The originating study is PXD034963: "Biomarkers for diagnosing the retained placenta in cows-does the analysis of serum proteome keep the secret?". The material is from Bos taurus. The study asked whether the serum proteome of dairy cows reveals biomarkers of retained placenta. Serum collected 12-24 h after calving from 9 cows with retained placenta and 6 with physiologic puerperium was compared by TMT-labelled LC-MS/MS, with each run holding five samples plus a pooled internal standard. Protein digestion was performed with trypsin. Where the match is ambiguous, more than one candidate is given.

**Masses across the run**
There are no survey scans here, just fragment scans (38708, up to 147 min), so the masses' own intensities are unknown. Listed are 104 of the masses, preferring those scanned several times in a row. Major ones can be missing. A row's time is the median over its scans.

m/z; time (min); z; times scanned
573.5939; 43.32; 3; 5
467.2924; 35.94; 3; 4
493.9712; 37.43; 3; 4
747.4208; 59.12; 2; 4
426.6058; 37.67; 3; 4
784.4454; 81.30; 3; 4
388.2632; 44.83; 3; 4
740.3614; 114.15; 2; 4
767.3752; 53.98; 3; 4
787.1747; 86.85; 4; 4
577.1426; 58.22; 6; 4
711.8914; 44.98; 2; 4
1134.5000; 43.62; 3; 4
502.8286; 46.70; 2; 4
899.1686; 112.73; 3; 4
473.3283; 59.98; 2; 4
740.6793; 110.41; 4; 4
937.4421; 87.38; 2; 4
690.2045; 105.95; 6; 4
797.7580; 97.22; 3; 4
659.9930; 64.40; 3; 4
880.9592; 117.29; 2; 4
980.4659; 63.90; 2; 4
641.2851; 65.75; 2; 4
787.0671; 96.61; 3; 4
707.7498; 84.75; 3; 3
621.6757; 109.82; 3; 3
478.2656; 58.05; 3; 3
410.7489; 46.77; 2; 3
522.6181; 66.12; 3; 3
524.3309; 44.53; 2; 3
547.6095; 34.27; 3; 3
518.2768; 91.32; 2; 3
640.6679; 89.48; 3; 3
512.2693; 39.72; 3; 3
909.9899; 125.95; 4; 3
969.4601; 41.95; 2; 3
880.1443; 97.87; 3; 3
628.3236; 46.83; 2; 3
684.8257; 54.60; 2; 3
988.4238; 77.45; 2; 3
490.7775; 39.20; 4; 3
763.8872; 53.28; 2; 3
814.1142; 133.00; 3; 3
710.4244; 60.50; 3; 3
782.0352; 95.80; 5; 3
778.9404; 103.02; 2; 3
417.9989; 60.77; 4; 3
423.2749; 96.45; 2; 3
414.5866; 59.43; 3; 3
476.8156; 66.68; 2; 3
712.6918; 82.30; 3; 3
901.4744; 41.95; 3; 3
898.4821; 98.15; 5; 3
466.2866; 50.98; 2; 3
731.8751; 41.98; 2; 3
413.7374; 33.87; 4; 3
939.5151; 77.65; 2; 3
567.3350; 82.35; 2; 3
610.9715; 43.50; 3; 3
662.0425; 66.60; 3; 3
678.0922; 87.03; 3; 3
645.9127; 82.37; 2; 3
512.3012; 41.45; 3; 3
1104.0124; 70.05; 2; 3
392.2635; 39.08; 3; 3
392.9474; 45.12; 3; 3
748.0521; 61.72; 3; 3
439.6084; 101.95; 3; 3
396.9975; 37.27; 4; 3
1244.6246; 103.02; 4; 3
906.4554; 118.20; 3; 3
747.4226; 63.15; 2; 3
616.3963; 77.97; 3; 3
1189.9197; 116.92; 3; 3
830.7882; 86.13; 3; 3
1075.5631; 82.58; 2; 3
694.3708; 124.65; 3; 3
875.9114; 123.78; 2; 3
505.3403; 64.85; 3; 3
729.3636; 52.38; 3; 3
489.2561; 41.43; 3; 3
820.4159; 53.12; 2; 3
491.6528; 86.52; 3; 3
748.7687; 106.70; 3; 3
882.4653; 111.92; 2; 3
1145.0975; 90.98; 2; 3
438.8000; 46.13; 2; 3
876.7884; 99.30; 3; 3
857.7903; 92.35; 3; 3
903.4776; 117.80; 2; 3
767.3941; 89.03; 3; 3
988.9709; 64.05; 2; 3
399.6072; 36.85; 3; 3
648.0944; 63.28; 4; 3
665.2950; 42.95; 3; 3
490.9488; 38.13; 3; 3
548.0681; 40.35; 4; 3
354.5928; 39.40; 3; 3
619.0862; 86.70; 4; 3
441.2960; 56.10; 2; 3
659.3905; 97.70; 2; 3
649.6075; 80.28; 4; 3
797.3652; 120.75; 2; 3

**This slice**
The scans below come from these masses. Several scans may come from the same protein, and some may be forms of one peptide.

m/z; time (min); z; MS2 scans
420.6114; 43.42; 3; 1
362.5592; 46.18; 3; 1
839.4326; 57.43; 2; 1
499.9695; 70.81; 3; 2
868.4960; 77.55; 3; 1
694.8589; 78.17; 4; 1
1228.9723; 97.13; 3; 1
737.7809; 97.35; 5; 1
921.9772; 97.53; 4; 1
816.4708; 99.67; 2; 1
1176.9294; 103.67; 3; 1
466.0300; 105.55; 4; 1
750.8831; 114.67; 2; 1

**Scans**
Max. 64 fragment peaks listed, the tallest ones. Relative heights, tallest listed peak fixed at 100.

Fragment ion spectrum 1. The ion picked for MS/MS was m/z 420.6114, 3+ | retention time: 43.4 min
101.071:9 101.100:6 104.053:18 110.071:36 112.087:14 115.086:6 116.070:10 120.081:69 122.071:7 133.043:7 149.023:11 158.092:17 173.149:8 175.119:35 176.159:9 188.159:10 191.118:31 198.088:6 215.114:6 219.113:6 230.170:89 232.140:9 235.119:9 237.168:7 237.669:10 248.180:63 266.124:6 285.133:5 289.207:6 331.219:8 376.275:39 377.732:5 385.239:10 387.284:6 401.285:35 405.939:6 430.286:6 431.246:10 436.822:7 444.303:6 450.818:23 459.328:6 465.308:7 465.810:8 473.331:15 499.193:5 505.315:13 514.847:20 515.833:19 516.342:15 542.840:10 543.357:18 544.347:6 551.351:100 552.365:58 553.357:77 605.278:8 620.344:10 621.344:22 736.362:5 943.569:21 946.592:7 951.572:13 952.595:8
Proposed peptide: [+229.1629]-TLK[+229.1629]VQGR
Est. probability: 99%
Next best: nothing close
Protein: Inter-alpha-trypsin inhibitor heavy chain H4 (ITIH4, Q3T052)
Fragment matches: 175.119 -> y(1) +R, 232.140 -> y(2) +G, 465.308 -> y(6)^2+, 331.219 -> b(1) +[+229.1629]-T, 444.303 -> b(2) +L, 401.285 -> b(3)^2+ +K[+229.1629], 450.818 -> b(4)^2+ +V, 514.847 -> b(5)^2+ +Q, 543.357 -> b(6)^2+ +G, 158.092 -> y(1)-17, 215.114 -> y(2)-17, 101.071 -> Q immonium, 112.087 -> R-17 immonium, 230.170 -> cleaved tag, 465.810 -> y(6)^2+ iso1

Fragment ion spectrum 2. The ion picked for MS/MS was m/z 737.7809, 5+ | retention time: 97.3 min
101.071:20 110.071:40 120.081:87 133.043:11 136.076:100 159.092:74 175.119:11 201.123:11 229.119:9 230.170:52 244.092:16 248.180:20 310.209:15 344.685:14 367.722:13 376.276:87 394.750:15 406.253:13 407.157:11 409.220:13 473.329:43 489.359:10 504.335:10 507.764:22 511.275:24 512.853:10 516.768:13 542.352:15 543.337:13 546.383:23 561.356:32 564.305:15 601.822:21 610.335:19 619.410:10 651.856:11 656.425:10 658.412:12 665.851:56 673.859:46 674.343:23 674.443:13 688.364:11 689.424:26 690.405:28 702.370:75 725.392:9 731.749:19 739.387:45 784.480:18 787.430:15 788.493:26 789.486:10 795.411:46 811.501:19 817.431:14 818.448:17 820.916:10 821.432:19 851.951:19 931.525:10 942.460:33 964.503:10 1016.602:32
Proposed peptide: [+229.1629]-FSSHVSGTLGQFYQDVLWGPLDTADDSK[+229.1629]R
Est. probability: 99%
Next best: nothing close
Protein: Inter-alpha-trypsin inhibitor heavy chain H4 (ITIH4, Q3T052)
Fragment matches: 175.119 -> y(1) +R, 619.410 -> y(3) +SK[+229.1629], 310.209 -> y(3)^2+, 367.722 -> y(4)^2+ +D, 511.275 -> y(7)^2+ +TAD, 673.859 -> y(10)^2+ +PLD, 702.370 -> y(11)^2+ +G, 795.411 -> y(12)^2+ +W, 851.951 -> y(13)^2+ +L, 688.364 -> b(4), 344.685 -> b(4)^2+, 787.430 -> b(5) +V, 516.768 -> b(8)^2+ +SGT, 601.822 -> b(10)^2+ +LG, 665.851 -> b(11)^2+ +Q, 739.387 -> b(12)^2+ +F, 820.916 -> b(13)^2+ +Y, 942.460 -> b(15)^2+ +QD, 507.764 -> b(8)-18^2+, 564.305 -> b(9)-18^2+, 201.123 -> internal-LD-28, 229.119 -> internal-LD, 244.092 -> internal-QD, 407.157 -> internal-YQD, 101.071 -> Q immonium, 110.071 -> H immonium, 120.081 -> F immonium, 136.076 -> Y immonium, 159.092 -> W immonium, 230.170 -> cleaved tag

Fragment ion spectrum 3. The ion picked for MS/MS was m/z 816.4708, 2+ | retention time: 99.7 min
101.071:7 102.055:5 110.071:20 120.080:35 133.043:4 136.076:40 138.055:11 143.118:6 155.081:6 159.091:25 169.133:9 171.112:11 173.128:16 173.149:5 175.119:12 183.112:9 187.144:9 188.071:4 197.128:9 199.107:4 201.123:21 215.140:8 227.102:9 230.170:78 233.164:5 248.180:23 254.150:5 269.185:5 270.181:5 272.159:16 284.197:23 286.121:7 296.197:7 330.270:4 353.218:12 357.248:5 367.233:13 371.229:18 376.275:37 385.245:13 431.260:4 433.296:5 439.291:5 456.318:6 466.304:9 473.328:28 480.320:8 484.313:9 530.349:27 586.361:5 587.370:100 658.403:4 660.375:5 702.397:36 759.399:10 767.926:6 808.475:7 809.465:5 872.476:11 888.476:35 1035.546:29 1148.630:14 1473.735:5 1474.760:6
Proposed peptide: VTIGLLFWDGPGK[+229.1629]
Est. probability: 99%
Next best: nothing close
Protein: Inter-alpha-trypsin inhibitor heavy chain H4 (ITIH4, Q3T052)
Fragment matches: 376.275 -> y(1) +K[+229.1629], 433.296 -> y(2) +G, 530.349 -> y(3) +P, 587.370 -> y(4) +G, 702.397 -> y(5) +D, 888.476 -> y(6) +W, 1035.546 -> y(7) +F, 1148.630 -> y(8) +L, 201.123 -> b(2) +VT, 371.229 -> b(4) +IG, 484.313 -> b(5) +L, 183.112 -> b(2)-18, 296.197 -> b(3)-18, 353.218 -> b(4)-18, 466.304 -> b(5)-18, 173.128 -> a(2), 456.318 -> a(5), 143.118 -> internal-IG-28, 155.081 -> internal-GP, 171.112 -> internal-IG, 187.144 -> internal-TI-28, 197.128 -> internal-TI-18, 215.140 -> internal-TI, 254.150 -> internal-TIG-18, 272.159 -> internal-TIG, 284.197 -> internal-IGL, 385.245 -> internal-TIGL, 120.080 -> F immonium, 159.091 -> W immonium, 230.170 -> cleaved tag

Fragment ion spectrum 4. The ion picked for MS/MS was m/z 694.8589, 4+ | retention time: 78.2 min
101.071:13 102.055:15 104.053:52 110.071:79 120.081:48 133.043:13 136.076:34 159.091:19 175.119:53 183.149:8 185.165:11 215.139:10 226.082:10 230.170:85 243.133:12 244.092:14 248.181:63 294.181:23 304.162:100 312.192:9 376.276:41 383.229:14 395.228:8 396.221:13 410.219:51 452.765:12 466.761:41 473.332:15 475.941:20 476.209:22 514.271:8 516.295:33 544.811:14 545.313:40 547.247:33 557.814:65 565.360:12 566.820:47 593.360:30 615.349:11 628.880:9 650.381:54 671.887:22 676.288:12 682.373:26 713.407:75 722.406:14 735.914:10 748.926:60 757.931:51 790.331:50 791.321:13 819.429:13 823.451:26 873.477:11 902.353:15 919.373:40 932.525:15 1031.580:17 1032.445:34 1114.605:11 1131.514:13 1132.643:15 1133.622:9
Proposed peptide: [+229.1629]-SLDHHIVTPLTAMVIENEAGDER
Est. probability: 99%
Next best: nothing close
Protein: Inter-alpha-trypsin inhibitor heavy chain 2 (ITIH2, A0AAA9RW75)
Fragment matches: 175.119 -> y(1) +R, 304.162 -> y(2) +E, 476.209 -> y(4) +GD, 547.247 -> y(5) +A, 676.288 -> y(6) +E, 790.331 -> y(7) +N, 919.373 -> y(8) +E, 1131.514 -> y(10) +VI, 545.313 -> b(3) +[+229.1629]-SLD, 682.373 -> b(4) +H, 819.429 -> b(5) +H, 410.219 -> b(5)^2+, 932.525 -> b(6) +I, 466.761 -> b(6)^2+, 1031.580 -> b(7) +V, 516.295 -> b(7)^2+, 1132.643 -> b(8) +T, 566.820 -> b(8)^2+, 615.349 -> b(9)^2+ +P, 671.887 -> b(10)^2+ +L, 722.406 -> b(11)^2+ +T, 757.931 -> b(12)^2+ +A, 823.451 -> b(13)^2+ +M, 902.353 -> y(8)-17, 557.814 -> b(8)-18^2+, 713.407 -> b(11)-18^2+, 748.926 -> b(12)-18^2+, 215.139 -> internal-LT, 226.082 -> internal-EN-18, 243.133 -> internal-IE, 244.092 -> internal-EN, 294.181 -> internal-TPL-18, 312.192 -> internal-TPL, 383.229 -> internal-PLTA, 514.271 -> internal-PLTAM, 102.055 -> E immonium, 104.053 -> M immonium, 110.071 -> H immonium, 230.170 -> cleaved tag

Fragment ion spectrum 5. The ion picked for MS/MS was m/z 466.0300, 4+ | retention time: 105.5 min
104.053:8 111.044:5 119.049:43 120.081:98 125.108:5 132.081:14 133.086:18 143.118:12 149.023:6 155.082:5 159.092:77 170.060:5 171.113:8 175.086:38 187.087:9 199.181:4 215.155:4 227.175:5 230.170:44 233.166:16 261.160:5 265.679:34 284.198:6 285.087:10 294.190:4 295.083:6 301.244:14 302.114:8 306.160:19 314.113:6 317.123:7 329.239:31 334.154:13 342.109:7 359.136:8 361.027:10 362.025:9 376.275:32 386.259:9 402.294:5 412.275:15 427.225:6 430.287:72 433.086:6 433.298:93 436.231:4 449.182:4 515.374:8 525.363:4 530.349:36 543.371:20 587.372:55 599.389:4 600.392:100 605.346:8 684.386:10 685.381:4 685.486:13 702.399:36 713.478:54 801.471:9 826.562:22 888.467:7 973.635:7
Compared with scan 3, this peptide measures about 229.16 Da heavier. Recurring here: scan 3's y(1), y(2), y(3), y(4) and y(5). Moved by the same mass: that scan's b(2) to 430.287, b(4) to 600.392, b(5) to 713.478.
Proposed peptide: [+229.1629]-VTIGLLFWDGPGK[+229.1629]
Est. probability: 99%
Next best: nothing close
Protein: Inter-alpha-trypsin inhibitor heavy chain H4 (ITIH4, Q3T052)
Fragment matches: 376.275 -> y(1) +K[+229.1629], 433.298 -> y(2) +G, 530.349 -> y(3) +P, 265.679 -> y(3)^2+, 587.372 -> y(4) +G, 294.190 -> y(4)^2+, 702.399 -> y(5) +D, 329.239 -> b(1) +[+229.1629]-V, 430.287 -> b(2) +T, 543.371 -> b(3) +I, 600.392 -> b(4) +G, 713.478 -> b(5) +L, 826.562 -> b(6) +L, 973.635 -> b(7) +F, 684.386 -> y(5)-18, 436.231 -> y(6)-17^2+, 412.275 -> b(2)-18, 525.363 -> b(3)-18, 301.244 -> a(1), 402.294 -> a(2), 515.374 -> a(3), 685.486 -> a(5), 143.118 -> internal-IG-28, 155.082 -> internal-GP, 171.113 -> internal-IG, 199.181 -> internal-LL-28, 227.175 -> internal-LL, 233.166 -> internal-LF-28, 261.160 -> internal-LF, 284.198 -> internal-IGL, 302.114 -> internal-WD, 306.160 -> internal-FW-28, 334.154 -> internal-FW, 359.136 -> internal-WDG, 449.182 -> internal-FWD, 120.081 -> F immonium, 159.092 -> W immonium, 230.170 -> cleaved tag

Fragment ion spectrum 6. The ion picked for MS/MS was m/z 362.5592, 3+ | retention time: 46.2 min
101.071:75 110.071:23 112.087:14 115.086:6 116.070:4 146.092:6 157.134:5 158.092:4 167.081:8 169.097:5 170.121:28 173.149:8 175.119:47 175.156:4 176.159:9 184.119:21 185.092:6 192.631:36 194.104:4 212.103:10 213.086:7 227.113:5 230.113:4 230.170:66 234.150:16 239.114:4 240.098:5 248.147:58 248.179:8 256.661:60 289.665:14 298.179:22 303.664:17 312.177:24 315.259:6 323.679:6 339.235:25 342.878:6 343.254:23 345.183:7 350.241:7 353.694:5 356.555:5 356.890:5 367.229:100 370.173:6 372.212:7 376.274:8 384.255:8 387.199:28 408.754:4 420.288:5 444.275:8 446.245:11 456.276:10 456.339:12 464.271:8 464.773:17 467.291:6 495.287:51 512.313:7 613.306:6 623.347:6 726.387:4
Proposed peptide: [+229.1629]-LLSRPDR
Est. probability: 75%
Next best: nothing close
Protein: Inter-alpha-trypsin inhibitor heavy chain H4 (ITIH4, Q3T052), if the peptide is right
Fragment matches: 175.119 -> y(1) +R, 387.199 -> y(3) +PD, 194.104 -> y(3)^2+, 372.212 -> y(6)^2+ +LSR, 343.254 -> b(1) +[+229.1629]-L, 456.339 -> b(2) +L, 350.241 -> b(4)^2+ +SR, 456.276 -> b(6)^2+ +PD, 158.092 -> y(1)-17, 370.173 -> y(3)-17, 613.306 -> y(5)-17, 726.387 -> y(6)-17, 315.259 -> a(1), 356.555 -> prec-18^3+, 112.087 -> R-17 immonium, 230.170 -> cleaved tag, 356.890 -> prec-18^3+ iso1

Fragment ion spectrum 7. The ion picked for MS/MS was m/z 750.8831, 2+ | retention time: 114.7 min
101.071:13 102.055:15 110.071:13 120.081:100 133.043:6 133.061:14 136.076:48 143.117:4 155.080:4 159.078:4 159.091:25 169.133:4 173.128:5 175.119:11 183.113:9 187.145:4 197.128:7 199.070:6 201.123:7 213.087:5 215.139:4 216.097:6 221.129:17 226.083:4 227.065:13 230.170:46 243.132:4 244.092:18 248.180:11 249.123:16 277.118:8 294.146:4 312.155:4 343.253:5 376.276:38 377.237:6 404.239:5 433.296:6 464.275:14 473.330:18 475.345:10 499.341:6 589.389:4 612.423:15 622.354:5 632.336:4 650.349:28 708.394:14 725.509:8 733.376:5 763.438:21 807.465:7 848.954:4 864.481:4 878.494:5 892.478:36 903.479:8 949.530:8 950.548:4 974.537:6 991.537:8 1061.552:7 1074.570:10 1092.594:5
Proposed peptide: [+229.1629]-FSWIEVTFEN
Est. probability: 99%
Next best: nothing close
Protein: Inter-alpha-trypsin inhibitor heavy chain H4 (ITIH4, Q3T052)
Fragment matches: 133.061 -> y(1) +N, 377.237 -> b(1) +[+229.1629]-F, 464.275 -> b(2) +S, 650.349 -> b(3) +W, 763.438 -> b(4) +I, 892.478 -> b(5) +E, 991.537 -> b(6) +V, 1092.594 -> b(7) +T, 244.092 -> y(2)-18, 632.336 -> b(3)-18, 1074.570 -> b(7)-18, 622.354 -> a(3), 864.481 -> a(5), 102.055 -> E immonium, 120.081 -> F immonium, 159.091 -> W immonium, 230.170 -> cleaved tag

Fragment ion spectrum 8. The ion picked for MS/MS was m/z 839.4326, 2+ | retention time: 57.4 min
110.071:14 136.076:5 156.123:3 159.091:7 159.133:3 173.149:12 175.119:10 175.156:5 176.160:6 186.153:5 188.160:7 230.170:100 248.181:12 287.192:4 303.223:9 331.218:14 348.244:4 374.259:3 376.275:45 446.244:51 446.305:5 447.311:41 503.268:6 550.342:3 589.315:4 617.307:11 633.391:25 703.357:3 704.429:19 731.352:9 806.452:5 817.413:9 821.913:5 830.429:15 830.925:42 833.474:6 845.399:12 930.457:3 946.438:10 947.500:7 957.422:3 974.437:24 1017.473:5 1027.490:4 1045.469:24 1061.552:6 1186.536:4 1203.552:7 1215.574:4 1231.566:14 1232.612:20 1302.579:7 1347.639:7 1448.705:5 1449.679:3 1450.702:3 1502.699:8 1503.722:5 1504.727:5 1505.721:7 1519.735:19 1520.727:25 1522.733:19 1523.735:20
Proposed peptide: unassigned

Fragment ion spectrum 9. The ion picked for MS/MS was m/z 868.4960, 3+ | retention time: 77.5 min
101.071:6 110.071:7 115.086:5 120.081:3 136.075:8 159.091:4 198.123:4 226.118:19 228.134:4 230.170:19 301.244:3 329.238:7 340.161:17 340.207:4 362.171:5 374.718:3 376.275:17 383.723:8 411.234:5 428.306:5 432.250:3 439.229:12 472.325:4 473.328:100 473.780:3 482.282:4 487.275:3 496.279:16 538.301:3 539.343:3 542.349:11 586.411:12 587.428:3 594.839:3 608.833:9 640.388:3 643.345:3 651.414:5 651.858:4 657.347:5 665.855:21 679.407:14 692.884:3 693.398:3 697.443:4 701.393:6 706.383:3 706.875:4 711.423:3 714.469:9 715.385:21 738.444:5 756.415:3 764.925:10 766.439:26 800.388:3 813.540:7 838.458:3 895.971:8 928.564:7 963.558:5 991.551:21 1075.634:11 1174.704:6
Proposed peptide: [+229.1629]-VVNHSPQPQNVVFDVQIPK[+229.1629]
Est. probability: 99%
Next best: nothing close
Protein: Inter-alpha-trypsin inhibitor heavy chain 2 (ITIH2, A0AAA9RW75)
Fragment matches: 376.275 -> y(1) +K[+229.1629], 473.328 -> y(2) +P, 586.411 -> y(3) +I, 714.469 -> y(4) +Q, 813.540 -> y(5) +V, 928.564 -> y(6) +D, 1075.634 -> y(7) +F, 1174.704 -> y(8) +V, 329.238 -> b(1) +[+229.1629]-V, 428.306 -> b(2) +V, 542.349 -> b(3) +N, 679.407 -> b(4) +H, 340.207 -> b(4)^2+, 766.439 -> b(5) +S, 383.723 -> b(5)^2+, 432.250 -> b(6)^2+ +P, 991.551 -> b(7) +Q, 496.279 -> b(7)^2+, 608.833 -> b(9)^2+ +PQ, 665.855 -> b(10)^2+ +N, 715.385 -> b(11)^2+ +V, 764.925 -> b(12)^2+ +V, 838.458 -> b(13)^2+ +F, 895.971 -> b(14)^2+ +D, 697.443 -> y(4)-17, 374.718 -> b(5)-18^2+, 487.275 -> b(7)-18^2+, 657.347 -> b(10)-17^2+, 706.383 -> b(11)-18^2+, 706.875 -> b(11)-17^2+, 756.415 -> b(12)-17^2+, 301.244 -> a(1), 651.414 -> a(4), 738.444 -> a(5), 963.558 -> a(7), 198.123 -> internal-PQ-28, 226.118 -> internal-PQ, 228.134 -> internal-VQ, 340.161 -> internal-PQN, 362.171 -> internal-VFD, 439.229 -> internal-PQNV, 538.301 -> internal-PQNVV, 101.071 -> Q immonium, 110.071 -> H immonium, 120.081 -> F immonium, 230.170 -> cleaved tag

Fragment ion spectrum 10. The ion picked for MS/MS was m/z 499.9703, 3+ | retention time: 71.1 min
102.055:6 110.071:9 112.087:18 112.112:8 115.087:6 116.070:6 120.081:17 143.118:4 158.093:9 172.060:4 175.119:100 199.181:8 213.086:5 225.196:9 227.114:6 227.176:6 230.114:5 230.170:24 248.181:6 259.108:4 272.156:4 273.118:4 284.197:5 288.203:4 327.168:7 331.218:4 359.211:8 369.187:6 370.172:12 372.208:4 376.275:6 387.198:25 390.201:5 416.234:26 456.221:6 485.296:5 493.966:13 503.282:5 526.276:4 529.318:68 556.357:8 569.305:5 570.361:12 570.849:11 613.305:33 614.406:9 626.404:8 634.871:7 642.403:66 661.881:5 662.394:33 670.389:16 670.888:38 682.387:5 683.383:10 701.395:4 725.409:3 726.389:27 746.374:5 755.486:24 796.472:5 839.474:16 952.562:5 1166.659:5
Proposed peptide: [+229.1629]-EGLLLLSRPDR
Est. probability: 99%
Next best: nothing close
Protein: Inter-alpha-trypsin inhibitor heavy chain H4 (ITIH4, Q3T052)
Fragment matches: 175.119 -> y(1) +R, 387.198 -> y(3) +PD, 272.156 -> y(4)^2+ +R, 372.208 -> y(6)^2+ +LS, 485.296 -> y(8)^2+ +LL, 359.211 -> b(1) +[+229.1629]-E, 416.234 -> b(2) +G, 529.318 -> b(3) +L, 642.403 -> b(4) +L, 755.486 -> b(5) +L, 556.357 -> b(8)^2+ +LSR, 662.394 -> b(10)^2+ +PD, 158.093 -> y(1)-17, 273.118 -> y(2)-17, 369.187 -> y(3)-18, 370.172 -> y(3)-17, 526.276 -> y(4)-17, 613.305 -> y(5)-17, 725.409 -> y(6)-18, 726.389 -> y(6)-17, 839.474 -> y(7)-17, 952.562 -> y(8)-17, 331.218 -> a(1), 614.406 -> a(4), 493.966 -> prec-18^3+, 199.181 -> internal-LL-28, 213.086 -> internal-PD, 227.176 -> internal-LL, 284.197 -> internal-GLL, 456.221 -> internal-SRPD, 102.055 -> E immonium, 112.087 -> R-17 immonium, 230.170 -> cleaved tag

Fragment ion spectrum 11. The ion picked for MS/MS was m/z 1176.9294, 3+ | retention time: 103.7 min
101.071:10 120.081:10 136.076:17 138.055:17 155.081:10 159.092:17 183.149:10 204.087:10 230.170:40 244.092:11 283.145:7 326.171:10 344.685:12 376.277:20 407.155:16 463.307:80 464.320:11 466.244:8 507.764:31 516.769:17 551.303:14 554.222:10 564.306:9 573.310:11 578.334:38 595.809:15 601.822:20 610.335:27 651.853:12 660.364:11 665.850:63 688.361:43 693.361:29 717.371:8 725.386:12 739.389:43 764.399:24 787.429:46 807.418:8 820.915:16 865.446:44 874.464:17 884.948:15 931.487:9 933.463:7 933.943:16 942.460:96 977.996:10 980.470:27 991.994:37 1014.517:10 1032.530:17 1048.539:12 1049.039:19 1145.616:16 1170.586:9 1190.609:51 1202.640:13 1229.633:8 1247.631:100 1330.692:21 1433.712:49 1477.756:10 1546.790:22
Compared with scan 2, this peptide measures about 156.10 Da lighter. The peaks in common include that scan's b(4)^2+, b(5), b(8)^2+, b(10)^2+, b(11)^2+, b(12)^2+, b(13)^2+ and b(15)^2+. Shifted by that mass, divided by the ion's charge: that scan's y(3) to 463.307 (y(2) here), y(10)^2+ to 595.809 (y(9)^2+ here).
Proposed peptide: [+229.1629]-FSSHVSGTLGQFYQDVLWGPLDTADDSK[+229.1629]
Est. probability: 99%
Next best: nothing close
Protein: Inter-alpha-trypsin inhibitor heavy chain H4 (ITIH4, Q3T052)
Fragment matches: 376.277 -> y(1) +K[+229.1629], 463.307 -> y(2) +S, 578.334 -> y(3) +D, 693.361 -> y(4) +D, 764.399 -> y(5) +A, 865.446 -> y(6) +T, 980.470 -> y(7) +D, 1190.609 -> y(9) +PL, 595.809 -> y(9)^2+, 1247.631 -> y(10) +G, 1433.712 -> y(11) +W, 1546.790 -> y(12) +L, 551.303 -> b(3) +[+229.1629]-FSS, 688.361 -> b(4) +H, 344.685 -> b(4)^2+, 787.429 -> b(5) +V, 874.464 -> b(6) +S, 931.487 -> b(7) +G, 466.244 -> b(7)^2+, 1032.530 -> b(8) +T, 516.769 -> b(8)^2+, 1145.616 -> b(9) +L, 573.310 -> b(9)^2+, 1202.640 -> b(10) +G, 601.822 -> b(10)^2+, 1330.692 -> b(11) +Q, 665.850 -> b(11)^2+, 1477.756 -> b(12) +F, 739.389 -> b(12)^2+, 820.915 -> b(13)^2+ +Y, 884.948 -> b(14)^2+ +Q, 942.460 -> b(15)^2+ +D, 991.994 -> b(16)^2+ +V, 1048.539 -> b(17)^2+ +L, 1014.517 -> b(8)-18, 507.764 -> b(8)-18^2+, 564.306 -> b(9)-18^2+, 933.463 -> b(15)-18^2+, 933.943 -> b(15)-17^2+, 660.364 -> a(4), 155.081 -> internal-GP, 244.092 -> internal-QD, 326.171 -> internal-PLD, 407.155 -> internal-YQD, 554.222 -> internal-FYQD, 101.071 -> Q immonium, 120.081 -> F immonium, 136.076 -> Y immonium, 159.092 -> W immonium, 230.170 -> cleaved tag, 1049.039 -> b(17)^2+ iso1

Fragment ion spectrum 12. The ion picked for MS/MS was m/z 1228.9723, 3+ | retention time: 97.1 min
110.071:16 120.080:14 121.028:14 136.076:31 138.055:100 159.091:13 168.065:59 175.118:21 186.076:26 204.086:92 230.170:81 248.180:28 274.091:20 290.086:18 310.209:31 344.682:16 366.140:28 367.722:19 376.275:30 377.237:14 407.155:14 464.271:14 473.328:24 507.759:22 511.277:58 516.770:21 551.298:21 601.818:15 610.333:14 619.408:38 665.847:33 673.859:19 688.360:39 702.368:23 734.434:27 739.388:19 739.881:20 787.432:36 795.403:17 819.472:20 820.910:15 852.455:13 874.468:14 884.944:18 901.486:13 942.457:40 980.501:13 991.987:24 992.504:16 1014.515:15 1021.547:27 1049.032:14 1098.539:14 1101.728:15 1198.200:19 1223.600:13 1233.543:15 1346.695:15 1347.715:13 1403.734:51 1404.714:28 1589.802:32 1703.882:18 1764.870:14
The same neutral mass as scan 2, in a different charge state and at about the same time. Recurring here: that scan's y(1), y(3), y(3)^2+, y(4)^2+, y(7)^2+, y(10)^2+, y(11)^2+ and y(12)^2+.
Proposed peptide: [+229.1629]-FSSHVSGTLGQFYQDVLWGPLDTADDSK[+229.1629]R
Est. probability: 90%
Next best: nothing close
Protein: Inter-alpha-trypsin inhibitor heavy chain H4 (ITIH4, Q3T052)
Fragment matches: 175.118 -> y(1) +R, 619.408 -> y(3) +SK[+229.1629], 310.209 -> y(3)^2+, 734.434 -> y(4) +D, 367.722 -> y(4)^2+, 1021.547 -> y(7) +TAD, 511.277 -> y(7)^2+, 1346.695 -> y(10) +PLD, 673.859 -> y(10)^2+, 1403.734 -> y(11) +G, 702.368 -> y(11)^2+, 1589.802 -> y(12) +W, 795.403 -> y(12)^2+, 901.486 -> y(14)^2+ +VL, 377.237 -> b(1) +[+229.1629]-F, 464.271 -> b(2) +S, 551.298 -> b(3) +S, 688.360 -> b(4) +H, 344.682 -> b(4)^2+, 787.432 -> b(5) +V, 874.468 -> b(6) +S, 516.770 -> b(8)^2+ +GT, 601.818 -> b(10)^2+ +LG, 665.847 -> b(11)^2+ +Q, 739.388 -> b(12)^2+ +F, 820.910 -> b(13)^2+ +Y, 884.944 -> b(14)^2+ +Q, 942.457 -> b(15)^2+ +D, 991.987 -> b(16)^2+ +V, 1014.515 -> b(8)-18, 507.759 -> b(8)-18^2+, 407.155 -> internal-YQD, 110.071 -> H immonium, 120.080 -> F immonium, 136.076 -> Y immonium, 159.091 -> W immonium, 230.170 -> cleaved tag

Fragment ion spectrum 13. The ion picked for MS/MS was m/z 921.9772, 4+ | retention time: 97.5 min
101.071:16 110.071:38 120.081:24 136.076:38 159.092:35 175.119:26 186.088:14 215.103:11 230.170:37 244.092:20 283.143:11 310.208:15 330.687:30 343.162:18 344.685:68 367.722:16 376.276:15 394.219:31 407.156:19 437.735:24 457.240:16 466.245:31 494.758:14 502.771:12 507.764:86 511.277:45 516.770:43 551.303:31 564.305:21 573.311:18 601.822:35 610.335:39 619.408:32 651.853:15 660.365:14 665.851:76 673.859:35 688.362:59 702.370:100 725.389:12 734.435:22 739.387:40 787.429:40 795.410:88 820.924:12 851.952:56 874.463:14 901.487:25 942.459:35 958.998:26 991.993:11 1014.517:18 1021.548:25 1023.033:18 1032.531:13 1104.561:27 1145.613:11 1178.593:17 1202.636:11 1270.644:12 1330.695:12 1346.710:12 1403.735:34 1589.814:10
The same neutral mass as scan 2, in a different charge state and at about the same time. Shared peaks include scan 2's y(3), y(3)^2+, y(4)^2+, y(7)^2+, y(10)^2+, y(11)^2+, y(12)^2+ and y(13)^2+.
Proposed peptide: [+229.1629]-FSSHVSGTLGQFYQDVLWGPLDTADDSK[+229.1629]R
Est. probability: 99%
Next best: nothing close
Protein: Inter-alpha-trypsin inhibitor heavy chain H4 (ITIH4, Q3T052)
Fragment matches: 175.119 -> y(1) +R, 619.408 -> y(3) +SK[+229.1629], 310.208 -> y(3)^2+, 734.435 -> y(4) +D, 367.722 -> y(4)^2+, 1021.548 -> y(7) +TAD, 511.277 -> y(7)^2+, 1346.710 -> y(10) +PLD, 673.859 -> y(10)^2+, 1403.735 -> y(11) +G, 702.370 -> y(11)^2+, 1589.814 -> y(12) +W, 795.410 -> y(12)^2+, 851.952 -> y(13)^2+ +L, 901.487 -> y(14)^2+ +V, 958.998 -> y(15)^2+ +D, 1023.033 -> y(16)^2+ +Q, 1104.561 -> y(17)^2+ +Y, 1270.644 -> y(20)^2+ +GQF, 551.303 -> b(3) +[+229.1629]-FSS, 688.362 -> b(4) +H, 344.685 -> b(4)^2+, 787.429 -> b(5) +V, 394.219 -> b(5)^2+, 874.463 -> b(6) +S, 437.735 -> b(6)^2+, 466.245 -> b(7)^2+ +G, 1032.531 -> b(8) +T, 516.770 -> b(8)^2+, 1145.613 -> b(9) +L, 573.311 -> b(9)^2+, 1202.636 -> b(10) +G, 601.822 -> b(10)^2+, 1330.695 -> b(11) +Q, 665.851 -> b(11)^2+, 739.387 -> b(12)^2+ +F, 820.924 -> b(13)^2+ +Y, 942.459 -> b(15)^2+ +QD, 991.993 -> b(16)^2+ +V, 457.240 -> b(7)-18^2+, 1014.517 -> b(8)-18, 507.764 -> b(8)-18^2+, 564.305 -> b(9)-18^2+, 660.365 -> a(4), 186.088 -> internal-GQ, 215.103 -> internal-DV, 244.092 -> internal-QD, 343.162 -> internal-QDV, 407.156 -> internal-YQD, 101.071 -> Q immonium, 110.071 -> H immonium, 120.081 -> F immonium, 136.076 -> Y immonium, 159.092 -> W immonium, 230.170 -> cleaved tag

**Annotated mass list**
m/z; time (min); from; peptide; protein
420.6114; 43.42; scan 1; [+229.1629]-TLK[+229.1629]VQGR; ITIH4
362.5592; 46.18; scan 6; [+229.1629]-LLSRPDR (uncertain); ITIH4, if the peptide is right
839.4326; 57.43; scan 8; no label; -
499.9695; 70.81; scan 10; [+229.1629]-EGLLLLSRPDR; ITIH4
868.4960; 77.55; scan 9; [+229.1629]-VVNHSPQPQNVVFDVQIPK[+229.1629]; ITIH2
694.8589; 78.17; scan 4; [+229.1629]-SLDHHIVTPLTAMVIENEAGDER; ITIH2
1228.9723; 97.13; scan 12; [+229.1629]-FSSHVSGTLGQFYQDVLWGPLDTADDSK[+229.1629]R; ITIH4
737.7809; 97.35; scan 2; [+229.1629]-FSSHVSGTLGQFYQDVLWGPLDTADDSK[+229.1629]R; ITIH4
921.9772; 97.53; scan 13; [+229.1629]-FSSHVSGTLGQFYQDVLWGPLDTADDSK[+229.1629]R; ITIH4
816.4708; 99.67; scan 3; VTIGLLFWDGPGK[+229.1629]; ITIH4
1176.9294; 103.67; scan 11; [+229.1629]-FSSHVSGTLGQFYQDVLWGPLDTADDSK[+229.1629]; ITIH4
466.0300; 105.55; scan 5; [+229.1629]-VTIGLLFWDGPGK[+229.1629]; ITIH4
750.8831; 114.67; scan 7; [+229.1629]-FSWIEVTFEN; ITIH4

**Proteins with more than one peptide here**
- Scans 1, 2, 3, 5, 7, 10, 11, 12 and 13: 6 peptides of Inter-alpha-trypsin inhibitor heavy chain H4 (ITIH4, Q3T052). These scans cover residues 766-775, 818-841 and 853-888 of its 916 residues. Scan 6 may belong here too.
- Scans 4 and 9: 2 peptides of Inter-alpha-trypsin inhibitor heavy chain 2 (ITIH2, A0AAA9RW75). These scans cover residues 167-185 and 689-711 of its 1019 residues.